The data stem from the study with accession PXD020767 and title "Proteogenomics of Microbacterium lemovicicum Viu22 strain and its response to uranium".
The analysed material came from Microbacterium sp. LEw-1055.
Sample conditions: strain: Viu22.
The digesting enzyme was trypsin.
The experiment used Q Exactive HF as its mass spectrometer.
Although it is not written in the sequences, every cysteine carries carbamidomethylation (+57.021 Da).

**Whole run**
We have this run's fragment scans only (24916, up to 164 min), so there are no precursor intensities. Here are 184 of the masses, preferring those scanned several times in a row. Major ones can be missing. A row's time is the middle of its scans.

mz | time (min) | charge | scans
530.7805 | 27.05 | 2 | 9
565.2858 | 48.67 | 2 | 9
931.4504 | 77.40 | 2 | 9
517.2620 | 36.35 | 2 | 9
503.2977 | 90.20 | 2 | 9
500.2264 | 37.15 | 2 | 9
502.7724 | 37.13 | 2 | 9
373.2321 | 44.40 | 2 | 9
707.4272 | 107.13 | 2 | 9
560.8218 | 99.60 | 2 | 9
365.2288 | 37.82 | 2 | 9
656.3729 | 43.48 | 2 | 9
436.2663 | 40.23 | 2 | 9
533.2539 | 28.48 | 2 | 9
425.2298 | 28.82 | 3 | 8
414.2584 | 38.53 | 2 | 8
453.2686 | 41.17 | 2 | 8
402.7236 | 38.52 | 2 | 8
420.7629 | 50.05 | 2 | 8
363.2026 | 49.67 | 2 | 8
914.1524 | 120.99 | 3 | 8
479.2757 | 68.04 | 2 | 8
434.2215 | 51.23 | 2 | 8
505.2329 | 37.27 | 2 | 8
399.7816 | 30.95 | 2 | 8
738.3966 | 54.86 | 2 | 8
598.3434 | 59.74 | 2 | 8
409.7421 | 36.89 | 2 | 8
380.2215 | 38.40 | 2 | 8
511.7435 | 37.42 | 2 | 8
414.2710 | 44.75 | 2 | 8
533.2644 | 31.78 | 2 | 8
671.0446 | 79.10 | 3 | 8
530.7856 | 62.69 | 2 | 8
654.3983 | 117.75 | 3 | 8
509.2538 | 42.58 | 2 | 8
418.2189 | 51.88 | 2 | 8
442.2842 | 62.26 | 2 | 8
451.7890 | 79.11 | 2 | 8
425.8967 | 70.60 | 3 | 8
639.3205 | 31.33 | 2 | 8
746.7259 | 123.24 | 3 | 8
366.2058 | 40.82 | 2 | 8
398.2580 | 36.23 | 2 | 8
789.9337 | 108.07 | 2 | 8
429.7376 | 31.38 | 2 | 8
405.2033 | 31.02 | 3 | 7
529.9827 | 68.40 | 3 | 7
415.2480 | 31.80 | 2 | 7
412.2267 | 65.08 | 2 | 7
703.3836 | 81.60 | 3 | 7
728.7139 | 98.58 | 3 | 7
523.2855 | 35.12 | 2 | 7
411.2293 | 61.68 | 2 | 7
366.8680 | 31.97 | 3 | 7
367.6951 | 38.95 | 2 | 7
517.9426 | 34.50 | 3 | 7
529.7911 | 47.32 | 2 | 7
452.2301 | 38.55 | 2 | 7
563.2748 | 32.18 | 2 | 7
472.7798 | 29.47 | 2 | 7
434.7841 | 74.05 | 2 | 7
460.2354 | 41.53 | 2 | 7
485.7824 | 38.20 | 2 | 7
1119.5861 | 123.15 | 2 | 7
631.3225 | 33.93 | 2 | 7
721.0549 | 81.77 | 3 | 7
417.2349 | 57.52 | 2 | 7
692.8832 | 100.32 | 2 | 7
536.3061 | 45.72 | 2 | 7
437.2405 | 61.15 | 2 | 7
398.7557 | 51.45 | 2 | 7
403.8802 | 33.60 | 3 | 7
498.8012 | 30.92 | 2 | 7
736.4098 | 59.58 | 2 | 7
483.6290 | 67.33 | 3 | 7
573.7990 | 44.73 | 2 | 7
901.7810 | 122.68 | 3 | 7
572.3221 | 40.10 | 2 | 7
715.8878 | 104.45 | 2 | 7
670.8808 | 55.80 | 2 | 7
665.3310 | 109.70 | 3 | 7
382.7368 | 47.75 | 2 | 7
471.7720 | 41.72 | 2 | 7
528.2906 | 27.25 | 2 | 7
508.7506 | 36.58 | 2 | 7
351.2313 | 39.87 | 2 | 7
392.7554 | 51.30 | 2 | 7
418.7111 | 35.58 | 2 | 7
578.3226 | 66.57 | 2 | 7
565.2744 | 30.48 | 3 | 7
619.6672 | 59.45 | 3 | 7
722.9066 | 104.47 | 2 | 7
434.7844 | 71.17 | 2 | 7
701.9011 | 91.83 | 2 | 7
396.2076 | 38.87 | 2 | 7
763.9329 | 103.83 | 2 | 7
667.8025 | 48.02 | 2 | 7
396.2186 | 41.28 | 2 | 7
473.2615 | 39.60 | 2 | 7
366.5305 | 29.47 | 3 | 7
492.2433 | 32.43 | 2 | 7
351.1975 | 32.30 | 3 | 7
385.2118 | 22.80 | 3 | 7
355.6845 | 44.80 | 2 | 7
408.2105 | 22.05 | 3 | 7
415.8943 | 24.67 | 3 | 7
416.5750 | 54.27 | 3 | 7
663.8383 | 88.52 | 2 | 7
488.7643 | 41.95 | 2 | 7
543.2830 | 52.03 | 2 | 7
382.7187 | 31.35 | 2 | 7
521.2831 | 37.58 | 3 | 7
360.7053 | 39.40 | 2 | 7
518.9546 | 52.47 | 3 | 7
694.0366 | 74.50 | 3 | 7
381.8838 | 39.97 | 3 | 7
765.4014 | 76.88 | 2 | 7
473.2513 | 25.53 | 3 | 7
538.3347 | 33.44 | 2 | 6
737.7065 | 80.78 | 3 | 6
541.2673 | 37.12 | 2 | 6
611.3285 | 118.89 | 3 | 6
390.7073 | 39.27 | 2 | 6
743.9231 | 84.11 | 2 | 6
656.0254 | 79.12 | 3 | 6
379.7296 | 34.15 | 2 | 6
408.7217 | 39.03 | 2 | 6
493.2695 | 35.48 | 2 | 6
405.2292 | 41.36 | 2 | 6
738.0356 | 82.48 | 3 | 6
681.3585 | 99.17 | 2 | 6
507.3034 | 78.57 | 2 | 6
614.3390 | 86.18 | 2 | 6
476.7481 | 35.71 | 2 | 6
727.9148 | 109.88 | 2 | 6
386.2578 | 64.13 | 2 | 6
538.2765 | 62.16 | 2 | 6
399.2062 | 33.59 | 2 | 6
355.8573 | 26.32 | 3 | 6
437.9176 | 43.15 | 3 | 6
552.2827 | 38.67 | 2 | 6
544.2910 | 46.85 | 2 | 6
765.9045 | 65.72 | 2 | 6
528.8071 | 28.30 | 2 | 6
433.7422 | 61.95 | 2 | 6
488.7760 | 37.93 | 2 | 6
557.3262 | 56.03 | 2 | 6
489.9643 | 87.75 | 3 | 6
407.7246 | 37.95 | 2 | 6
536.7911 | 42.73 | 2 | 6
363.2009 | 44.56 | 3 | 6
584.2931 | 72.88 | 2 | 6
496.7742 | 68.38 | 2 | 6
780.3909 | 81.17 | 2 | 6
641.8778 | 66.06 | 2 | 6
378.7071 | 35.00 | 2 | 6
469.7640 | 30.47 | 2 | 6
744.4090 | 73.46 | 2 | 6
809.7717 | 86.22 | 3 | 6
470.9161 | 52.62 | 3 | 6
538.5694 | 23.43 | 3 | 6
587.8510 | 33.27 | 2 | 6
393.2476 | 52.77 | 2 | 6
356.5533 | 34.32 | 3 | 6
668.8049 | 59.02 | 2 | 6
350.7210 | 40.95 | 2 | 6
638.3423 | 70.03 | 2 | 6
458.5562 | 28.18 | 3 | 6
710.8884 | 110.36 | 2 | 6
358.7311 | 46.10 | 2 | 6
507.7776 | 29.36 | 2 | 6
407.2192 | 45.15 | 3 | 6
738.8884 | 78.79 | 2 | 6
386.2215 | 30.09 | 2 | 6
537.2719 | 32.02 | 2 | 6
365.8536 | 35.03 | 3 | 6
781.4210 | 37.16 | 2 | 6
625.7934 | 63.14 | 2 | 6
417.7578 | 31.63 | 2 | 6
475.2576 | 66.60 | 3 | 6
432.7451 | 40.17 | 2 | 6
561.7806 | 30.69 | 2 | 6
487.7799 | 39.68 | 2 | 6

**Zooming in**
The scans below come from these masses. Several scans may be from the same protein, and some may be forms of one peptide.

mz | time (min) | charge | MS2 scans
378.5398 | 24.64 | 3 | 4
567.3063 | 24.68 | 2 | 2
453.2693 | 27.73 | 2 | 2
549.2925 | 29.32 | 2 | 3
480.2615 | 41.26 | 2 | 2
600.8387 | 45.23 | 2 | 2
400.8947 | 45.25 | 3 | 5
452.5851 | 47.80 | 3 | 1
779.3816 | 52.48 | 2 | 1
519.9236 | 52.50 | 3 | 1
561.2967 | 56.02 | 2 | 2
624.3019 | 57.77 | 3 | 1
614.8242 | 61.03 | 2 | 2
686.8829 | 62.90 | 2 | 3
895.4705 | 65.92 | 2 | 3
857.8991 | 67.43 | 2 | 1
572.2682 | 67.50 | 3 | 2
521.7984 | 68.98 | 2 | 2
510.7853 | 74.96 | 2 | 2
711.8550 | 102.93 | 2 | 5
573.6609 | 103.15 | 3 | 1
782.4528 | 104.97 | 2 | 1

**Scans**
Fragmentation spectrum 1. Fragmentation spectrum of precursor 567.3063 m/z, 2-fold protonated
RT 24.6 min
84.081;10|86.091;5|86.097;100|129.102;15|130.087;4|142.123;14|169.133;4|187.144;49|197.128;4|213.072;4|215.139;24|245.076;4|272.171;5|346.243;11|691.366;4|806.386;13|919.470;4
Marked peaks:
  346.243 y(3) +KAK
  691.366 y(6) +ETD
  806.386 y(7) +D
  919.470 y(8) +I
  215.139 b(2) +IT
  129.102 y(1)-H2O
  130.087 y(1)-NH3
  197.128 b(2)-H2O
  187.144 a(2)
  245.076 int. DE
  84.081 Imm-K-NH3
  86.097 Imm-L/I
Peptide candidates: {"ITIDETDKAK": "fairly confident, 90%"}

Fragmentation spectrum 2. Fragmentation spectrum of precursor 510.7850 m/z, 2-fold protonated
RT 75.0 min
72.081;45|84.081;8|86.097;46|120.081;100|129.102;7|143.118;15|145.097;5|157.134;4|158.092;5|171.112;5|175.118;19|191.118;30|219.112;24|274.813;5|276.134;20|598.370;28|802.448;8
Marked peaks:
  175.118 y(1) +R
  598.370 y(5)
  802.448 y(7) +GF
  219.112 b(2) +FA
  276.134 b(3) +G
  158.092 y(1)-NH3
  191.118 a(2)
  72.081 Imm-V
  120.081 Imm-F
Peptide candidates: {"FAGFPVQVR": "confident, 99%"}

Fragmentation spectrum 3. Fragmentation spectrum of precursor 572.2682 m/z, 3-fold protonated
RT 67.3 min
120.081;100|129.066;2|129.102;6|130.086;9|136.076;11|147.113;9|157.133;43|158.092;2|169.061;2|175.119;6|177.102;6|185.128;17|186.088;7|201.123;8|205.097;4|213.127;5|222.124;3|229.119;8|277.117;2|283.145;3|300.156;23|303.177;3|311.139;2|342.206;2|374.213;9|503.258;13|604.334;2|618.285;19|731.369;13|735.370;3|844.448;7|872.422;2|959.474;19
Marked peaks:
  147.113 y(1) +K
  604.334 y(6)
  735.370 y(7) +M
  872.422 y(8) +H
  205.097 b(2) +FG
  129.102 y(1)-H2O
  130.086 y(1)-NH3
  177.102 a(2)
  120.081 Imm-F
  136.076 Imm-Y
Peptide candidates: {"FGQYFEAHMGAESIK": "fairly confident, 90%"}

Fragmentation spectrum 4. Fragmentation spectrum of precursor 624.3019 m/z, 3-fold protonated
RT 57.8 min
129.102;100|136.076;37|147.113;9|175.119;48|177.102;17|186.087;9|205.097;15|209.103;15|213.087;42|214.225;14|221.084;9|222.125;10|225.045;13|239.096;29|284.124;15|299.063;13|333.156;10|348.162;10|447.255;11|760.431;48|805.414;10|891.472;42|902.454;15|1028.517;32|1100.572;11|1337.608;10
Compared with scan 3, the neutral mass is about 156.10 Da heavier. The peaks in common include scan 3's b(2). Moved by the same mass: scan 3's y(6) to 760.431 (y(7) here), y(7) to 891.472 (y(8) here).
Marked peaks:
  175.119 y(1) +R
  760.431 y(7)
  891.472 y(8) +M
  205.097 b(2) +FG
  333.156 b(3) +Q
  177.102 a(2)
  186.087 int. GQ
  209.103 int. AH
  136.076 Imm-Y
Peptide candidates: {"FGQYFEAHMGAESIKR": "fairly confident, 90%"}

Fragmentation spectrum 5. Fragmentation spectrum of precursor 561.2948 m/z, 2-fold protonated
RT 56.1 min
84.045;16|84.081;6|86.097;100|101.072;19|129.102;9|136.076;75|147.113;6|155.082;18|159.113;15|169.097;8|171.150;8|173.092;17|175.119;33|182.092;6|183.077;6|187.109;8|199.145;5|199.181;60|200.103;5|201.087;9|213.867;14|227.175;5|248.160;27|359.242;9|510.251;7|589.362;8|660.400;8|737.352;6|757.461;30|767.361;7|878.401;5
Marked peaks:
  147.113 y(1) +K
  248.160 y(2) +T
  510.251 y(4) +FD
  767.361 y(7) +AAD
  227.175 b(2) +LI
  129.102 y(1)-H2O
  878.401 y(8)-NH3
  199.181 a(2)
  84.045 Imm-Q-NH3
  84.081 Imm-K-NH3
  86.097 Imm-L/I
  101.072 Imm-Q
Peptide candidates: {"LIQAADFDTK": "confident, 99%"}

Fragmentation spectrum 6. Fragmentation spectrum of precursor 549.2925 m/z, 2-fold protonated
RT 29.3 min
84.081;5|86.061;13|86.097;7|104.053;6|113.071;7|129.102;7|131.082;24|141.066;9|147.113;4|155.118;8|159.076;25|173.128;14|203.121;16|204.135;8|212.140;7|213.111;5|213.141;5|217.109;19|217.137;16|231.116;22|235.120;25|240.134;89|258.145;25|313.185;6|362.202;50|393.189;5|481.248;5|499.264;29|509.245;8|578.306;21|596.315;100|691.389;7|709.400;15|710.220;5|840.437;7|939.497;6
Marked peaks:
  147.113 y(1) +K
  204.135 y(2) +G
  362.202 y(4) +GT
  499.264 y(5) +H
  596.315 y(6) +P
  709.400 y(7) +L
  840.437 y(8) +M
  939.497 y(9) +V
  159.076 b(2) +GT
  258.145 b(3) +V
  129.102 y(1)-H2O
  481.248 y(5)-H2O
  578.306 y(6)-H2O
  691.389 y(7)-H2O
  141.066 b(2)-H2O
  240.134 b(3)-H2O
  131.082 a(2)
  203.121 int. VM-CO
  231.116 int. VM
  235.120 int. PH
  393.189 int. PHGT
  84.081 Imm-K-NH3
  86.097 Imm-L/I
  104.053 Imm-M
Peptide candidates: {"GTVMLPHGTGK": "confident, 99%"}

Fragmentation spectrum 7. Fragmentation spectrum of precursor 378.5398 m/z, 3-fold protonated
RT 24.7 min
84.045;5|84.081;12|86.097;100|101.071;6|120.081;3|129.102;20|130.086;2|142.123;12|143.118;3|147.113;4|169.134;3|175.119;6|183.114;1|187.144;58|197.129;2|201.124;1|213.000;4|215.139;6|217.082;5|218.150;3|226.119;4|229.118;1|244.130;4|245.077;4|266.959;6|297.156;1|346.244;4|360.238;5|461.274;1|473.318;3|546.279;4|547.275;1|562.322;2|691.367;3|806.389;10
The same neutral mass as scan 1, in a different charge state and at about the same time. The peaks in common include scan 1's b(2), y(3), y(6) and y(7).
Marked peaks:
  147.113 y(1) +K
  218.150 y(2) +A
  346.244 y(3) +K
  461.274 y(4) +D
  562.322 y(5) +T
  691.367 y(6) +E
  806.389 y(7) +D
  215.139 b(2) +IT
  129.102 y(1)-H2O
  130.086 y(1)-NH3
  201.124 y(2)-NH3
  197.129 b(2)-H2O
  187.144 a(2)
  217.082 int. TD
  229.118 int. ID
  244.130 int. DK
  245.077 int. DE
  84.045 Imm-E-H2O
  84.081 Imm-K-NH3
  86.097 Imm-L/I
Peptide candidates: {"ITIDETDKAK": "confident, 99%"}

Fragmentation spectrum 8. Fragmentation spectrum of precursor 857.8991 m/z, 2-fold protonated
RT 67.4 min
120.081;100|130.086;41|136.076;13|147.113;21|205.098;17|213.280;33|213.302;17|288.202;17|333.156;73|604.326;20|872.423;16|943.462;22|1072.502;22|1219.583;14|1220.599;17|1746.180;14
Same neutral mass as scan 3, at another charge and at about the same time. The peaks in common include that scan's b(2), y(1), y(6) and y(8).
Marked peaks:
  147.113 y(1) +K
  604.326 y(6)
  872.423 y(8) +HM
  943.462 y(9) +A
  1072.502 y(10) +E
  1219.583 y(11) +F
  205.098 b(2) +FG
  333.156 b(3) +Q
  130.086 y(1)-NH3
  120.081 Imm-F
  136.076 Imm-Y
Peptide candidates: {"FGQYFEAHMGAESIK": "confident, 99%"}

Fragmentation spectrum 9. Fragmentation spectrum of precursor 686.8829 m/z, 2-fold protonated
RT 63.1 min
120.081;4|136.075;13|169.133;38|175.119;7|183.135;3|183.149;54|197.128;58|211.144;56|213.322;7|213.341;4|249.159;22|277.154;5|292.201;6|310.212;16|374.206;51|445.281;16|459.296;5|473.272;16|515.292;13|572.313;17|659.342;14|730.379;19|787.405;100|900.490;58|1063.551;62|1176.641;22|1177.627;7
Marked peaks:
  175.119 y(1) +R
  515.292 y(5)
  572.313 y(6) +G
  659.342 y(7) +S
  730.379 y(8) +A
  787.405 y(9) +G
  900.490 y(10) +I
  1063.551 y(11) +Y
  1176.641 y(12) +I
  197.128 b(2) +VP
  310.212 b(3) +I
  473.272 b(4) +Y
  292.201 b(3)-H2O
  169.133 a(2)
  445.281 a(4)
  183.149 int. PI-CO
  211.144 int. PI
  249.159 int. IY-CO
  277.154 int. IY
  374.206 int. PIY
  136.075 Imm-Y
Peptide candidates: {"VPIYIGASGPAATR": "confident, 99%"}

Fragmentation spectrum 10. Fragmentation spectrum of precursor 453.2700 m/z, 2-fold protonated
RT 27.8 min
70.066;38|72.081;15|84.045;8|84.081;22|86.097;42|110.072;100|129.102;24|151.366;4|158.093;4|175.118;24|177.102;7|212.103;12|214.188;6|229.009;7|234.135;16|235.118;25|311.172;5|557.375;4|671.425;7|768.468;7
Marked peaks:
  175.118 y(1) +R
  557.375 y(5)
  768.468 y(7) +PN
  235.118 b(2) +HP
  158.093 y(1)-NH3
  212.103 int. PN
  311.172 int. PNV
  70.066 Imm-P
  72.081 Imm-V
  86.097 Imm-L/I
  110.072 Imm-H
Peptide candidates: {"HPNVVALR": "confident, 99%"}

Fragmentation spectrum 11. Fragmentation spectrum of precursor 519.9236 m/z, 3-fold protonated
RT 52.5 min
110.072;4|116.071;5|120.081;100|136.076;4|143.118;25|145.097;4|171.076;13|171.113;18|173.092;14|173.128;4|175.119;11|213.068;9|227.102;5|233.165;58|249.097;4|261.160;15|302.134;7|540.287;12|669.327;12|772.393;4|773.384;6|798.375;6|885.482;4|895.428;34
Marked peaks:
  175.119 y(1) +R
  540.287 y(4) +HVE
  669.327 y(5) +E
  798.375 y(6) +E
  895.428 y(7) +P
  261.160 b(2) +FI
  233.165 a(2)
  227.102 int. PE
  110.072 Imm-H
  120.081 Imm-F
Peptide candidates: {"FIVSTDPEEHVER": "confident, 99%"}

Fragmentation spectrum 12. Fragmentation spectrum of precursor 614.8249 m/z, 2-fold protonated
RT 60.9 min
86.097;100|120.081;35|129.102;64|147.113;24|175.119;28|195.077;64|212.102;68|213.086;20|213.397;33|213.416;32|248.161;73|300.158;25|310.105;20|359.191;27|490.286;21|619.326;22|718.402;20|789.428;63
Marked peaks:
  147.113 y(1) +K
  248.161 y(2) +T
  490.286 y(4) +IE
  619.326 y(5) +E
  718.402 y(6) +V
  789.428 y(7) +A
  212.102 b(2) +NP
  129.102 y(1)-H2O
  359.191 y(3)-H2O
  195.077 b(2)-NH3
  310.105 b(3)-NH3
  213.086 int. PD
  86.097 Imm-L/I
Peptide candidates: {"NPDIAVEIETK": "confident, 99%"}

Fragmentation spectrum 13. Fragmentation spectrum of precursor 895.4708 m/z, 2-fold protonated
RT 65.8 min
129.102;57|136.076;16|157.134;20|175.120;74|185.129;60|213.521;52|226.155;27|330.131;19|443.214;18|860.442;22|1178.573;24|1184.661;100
Marked peaks:
  175.120 y(1) +R
  860.442 y(8)
  1184.661 y(11) +PKV
  185.129 b(2) +LA
  443.214 b(4) +EE
  157.134 a(2)
  226.155 int. PK
  330.131 int. AEE
  136.076 Imm-Y
Peptide candidates: {"LAEEYPKVEVAASLDR": "fairly confident, 90%"}

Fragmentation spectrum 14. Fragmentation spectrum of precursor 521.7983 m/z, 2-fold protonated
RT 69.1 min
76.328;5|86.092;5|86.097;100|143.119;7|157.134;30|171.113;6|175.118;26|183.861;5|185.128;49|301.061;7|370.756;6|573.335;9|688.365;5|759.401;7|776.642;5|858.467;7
Marked peaks:
  175.118 y(1) +R
  573.335 y(5)
  688.365 y(6) +D
  759.401 y(7) +A
  858.467 y(8) +V
  185.128 b(2) +LA
  157.134 a(2)
  143.119 int. AV-CO
  171.113 int. AV
  86.097 Imm-L/I
Peptide candidates: {"LAVADAVLDR": "confident, 99%"}

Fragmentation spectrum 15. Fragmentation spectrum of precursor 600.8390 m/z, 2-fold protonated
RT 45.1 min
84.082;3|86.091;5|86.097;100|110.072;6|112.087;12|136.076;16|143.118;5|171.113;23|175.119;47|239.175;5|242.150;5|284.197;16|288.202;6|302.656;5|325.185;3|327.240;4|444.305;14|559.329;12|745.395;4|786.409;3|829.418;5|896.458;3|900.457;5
Marked peaks:
  175.119 y(1) +R
  444.305 y(3) +IR
  559.329 y(4) +D
  745.395 y(6) +AD
  171.113 b(2) +IG
  284.197 b(3) +L
  829.418 y(7)-NH3
  900.457 y(8)-NH3
  143.118 a(2)
  242.150 int. GLA
  86.097 Imm-L/I
  112.087 Imm-R-NH3
Peptide candidates: {"IGLATADDIRR": "confident, 99%"}

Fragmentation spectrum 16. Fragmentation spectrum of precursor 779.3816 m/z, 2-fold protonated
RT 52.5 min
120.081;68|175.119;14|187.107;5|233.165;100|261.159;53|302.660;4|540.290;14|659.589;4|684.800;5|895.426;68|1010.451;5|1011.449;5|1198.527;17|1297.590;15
Same neutral mass as scan 11, at another charge and at about the same time. Recurring here: that scan's b(2), y(1), y(4) and y(7).
Marked peaks:
  175.119 y(1) +R
  540.290 y(4) +HVE
  895.426 y(7) +PEE
  1010.451 y(8) +D
  1198.527 y(10) +ST
  1297.590 y(11) +V
  261.159 b(2) +FI
  233.165 a(2)
  187.107 int. VS
  120.081 Imm-F
  1011.449 y(8) M+1
Peptide candidates: {"FIVSTDPEEHVER": "confident, 99%"}

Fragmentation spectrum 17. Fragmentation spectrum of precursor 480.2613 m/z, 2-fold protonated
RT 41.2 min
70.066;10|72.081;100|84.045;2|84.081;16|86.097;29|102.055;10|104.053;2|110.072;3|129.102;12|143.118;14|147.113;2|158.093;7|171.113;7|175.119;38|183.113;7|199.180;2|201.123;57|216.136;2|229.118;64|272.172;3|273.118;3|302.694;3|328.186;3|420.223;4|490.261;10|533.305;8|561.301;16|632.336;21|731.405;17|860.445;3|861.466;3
Marked peaks:
  175.119 y(1) +R
  490.261 y(4) +SLD
  561.301 y(5) +A
  632.336 y(6) +A
  731.405 y(7) +V
  860.445 y(8) +E
  229.118 b(2) +VE
  328.186 b(3) +V
  158.093 y(1)-NH3
  273.118 y(2)-NH3
  201.123 a(2)
  143.118 int. VA-CO
  171.113 int. VA
  72.081 Imm-V
  84.045 Imm-E-H2O
  86.097 Imm-L/I
  102.055 Imm-E
Peptide candidates: {"VEVAASLDR": "confident, 99%"}

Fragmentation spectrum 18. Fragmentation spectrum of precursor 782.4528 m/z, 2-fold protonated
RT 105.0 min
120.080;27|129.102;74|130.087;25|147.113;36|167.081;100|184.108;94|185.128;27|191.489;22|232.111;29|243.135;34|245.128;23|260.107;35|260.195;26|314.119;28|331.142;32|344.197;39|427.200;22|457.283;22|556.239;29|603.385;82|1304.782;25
Marked peaks:
  147.113 y(1) +K
  260.195 y(2) +I
  603.385 y(5) +PFV
  1304.782 y(11)
  260.107 b(2) +QM
  331.142 b(3) +A
  129.102 y(1)-H2O
  130.087 y(1)-NH3
  314.119 b(3)-NH3
  427.200 b(4)-NH3
  556.239 b(5)-NH3
  232.111 a(2)
  185.128 int. AL
  243.135 int. LE
  245.128 int. PF
  344.197 int. PFV
  120.080 Imm-F
Peptide candidates: {"QMALELFKPFVIK": "fairly confident, 90%"}

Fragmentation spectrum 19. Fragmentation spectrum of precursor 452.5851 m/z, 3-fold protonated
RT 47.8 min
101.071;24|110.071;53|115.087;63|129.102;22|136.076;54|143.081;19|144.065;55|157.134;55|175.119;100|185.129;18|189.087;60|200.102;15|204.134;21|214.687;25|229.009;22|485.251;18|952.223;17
Marked peaks:
  175.119 y(1) +R
  143.081 b(2) +AA
  115.087 a(2)
  101.071 Imm-Q
Peptide candidates: {"AAQQIRVGDELR": "tentative, 40%"}

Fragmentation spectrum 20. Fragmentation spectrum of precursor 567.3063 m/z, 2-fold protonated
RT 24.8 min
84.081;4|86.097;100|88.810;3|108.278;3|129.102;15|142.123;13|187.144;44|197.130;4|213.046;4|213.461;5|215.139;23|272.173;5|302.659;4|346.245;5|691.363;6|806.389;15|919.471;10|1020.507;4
Same precursor as scan 1 and at about the same time. Recurring here: that scan's b(2), y(3), y(6), y(7) and y(8).
Marked peaks:
  346.245 y(3) +KAK
  691.363 y(6) +ETD
  806.389 y(7) +D
  919.471 y(8) +I
  215.139 b(2) +IT
  129.102 y(1)-H2O
  197.130 b(2)-H2O
  187.144 a(2)
  84.081 Imm-K-NH3
  86.097 Imm-L/I
Peptide candidates: {"ITIDETDKAK": "confident, 99%"}

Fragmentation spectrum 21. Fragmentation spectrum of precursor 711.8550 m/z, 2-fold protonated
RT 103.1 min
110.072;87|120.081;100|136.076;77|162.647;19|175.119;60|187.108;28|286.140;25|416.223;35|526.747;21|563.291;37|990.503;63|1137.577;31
Marked peaks:
  175.119 y(1) +R
  416.223 y(4) +GPS
  563.291 y(5) +F
  990.503 y(9)
  1137.577 y(10) +F
  286.140 b(3) +DGL
  120.081 Imm-F
Peptide candidates: {"DGLFGEQIFGPSR": "fairly confident, 90%"}

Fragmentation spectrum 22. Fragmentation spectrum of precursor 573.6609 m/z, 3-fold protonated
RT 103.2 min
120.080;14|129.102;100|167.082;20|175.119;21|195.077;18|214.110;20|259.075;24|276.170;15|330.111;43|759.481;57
Marked peaks:
  175.119 y(1) +R
  759.481 y(6)
  259.075 b(2) +[-17.0265]-QM[+15.9949]
  330.111 b(3) +A
  195.077 b(2)-CH4SO
  276.170 int. FK
  120.080 Imm-F
Peptide candidates: {"[-17.0265]-QM[+15.9949]ALELFKPFVIKR": "fairly confident, 90%"}

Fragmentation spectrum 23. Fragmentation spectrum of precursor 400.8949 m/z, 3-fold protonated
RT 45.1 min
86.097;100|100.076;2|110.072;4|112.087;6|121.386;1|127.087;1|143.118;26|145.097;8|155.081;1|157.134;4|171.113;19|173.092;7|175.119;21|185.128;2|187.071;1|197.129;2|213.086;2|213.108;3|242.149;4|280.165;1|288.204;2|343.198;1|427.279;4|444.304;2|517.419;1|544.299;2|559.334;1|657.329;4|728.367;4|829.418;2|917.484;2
Same neutral mass as scan 15, in a different charge state and at about the same time. Shared peaks include scan 15's b(2), y(1), y(3) and y(4).
Marked peaks:
  175.119 y(1) +R
  444.304 y(3) +IR
  559.334 y(4) +D
  280.165 y(4)^2
  917.484 y(8)
  544.299 y(10)^2 +GL
  171.113 b(2) +IG
  427.279 y(3)-NH3
  657.329 y(5)-NH3
  728.367 y(6)-NH3
  829.418 y(7)-NH3
  143.118 a(2)
  145.097 int. AT-CO
  155.081 int. AT-H2O
  157.134 int. LA-CO
  173.092 int. AT
  185.128 int. LA
  187.071 int. AD
  242.149 int. GLA
  343.198 int. GLAT
  86.097 Imm-L/I
  112.087 Imm-R-NH3
Peptide candidates: {"IGLATADDIRR": "confident, 99%"}

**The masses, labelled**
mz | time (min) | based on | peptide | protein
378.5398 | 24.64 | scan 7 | ITIDETDKAK | rpoC
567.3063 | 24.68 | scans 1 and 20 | ITIDETDKAK | rpoC
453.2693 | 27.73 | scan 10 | HPNVVALR | -
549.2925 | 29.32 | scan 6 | GTVMLPHGTGK | -
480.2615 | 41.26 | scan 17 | VEVAASLDR | rpoC
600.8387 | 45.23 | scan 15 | IGLATADDIRR | rpoC
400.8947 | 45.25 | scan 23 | IGLATADDIRR | rpoC
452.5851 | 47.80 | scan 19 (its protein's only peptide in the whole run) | AAQQIRVGDELR (only a guess) | RNA-binding S4 domain-containing protein (A0AAD4A0E4), if the peptide is right (rests on one peptide)
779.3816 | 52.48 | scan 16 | FIVSTDPEEHVER | -
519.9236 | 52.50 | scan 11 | FIVSTDPEEHVER | -
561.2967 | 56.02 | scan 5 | LIQAADFDTK | -
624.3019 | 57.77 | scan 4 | FGQYFEAHMGAESIKR | rpoC
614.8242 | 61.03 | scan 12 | NPDIAVEIETK | -
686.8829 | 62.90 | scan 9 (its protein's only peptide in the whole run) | VPIYIGASGPAATR | fgd (rests on one peptide)
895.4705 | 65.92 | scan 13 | LAEEYPKVEVAASLDR | rpoC
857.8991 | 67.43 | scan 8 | FGQYFEAHMGAESIK | rpoC
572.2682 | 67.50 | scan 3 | FGQYFEAHMGAESIK | rpoC
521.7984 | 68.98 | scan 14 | LAVADAVLDR | -
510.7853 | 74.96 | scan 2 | FAGFPVQVR | -
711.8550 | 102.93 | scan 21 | DGLFGEQIFGPSR | rpoC
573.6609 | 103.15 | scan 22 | [-17.0265]-QM[+15.9949]ALELFKPFVIKR | rpoC
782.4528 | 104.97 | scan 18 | QMALELFKPFVIK | rpoC

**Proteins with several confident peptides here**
- Scans 1, 3, 4, 7, 8, 13, 15, 17, 18, 20, 21, 22 and 23: 9 peptides of DNA-directed RNA polymerase subunit beta' (rpoC, A0A4Y3QLJ9, Microbacterium testaceum). These scans cover residues 12-22, 44-56, 248-263, 446-459, 683-698 and 1038-1047 of its 1291 residues.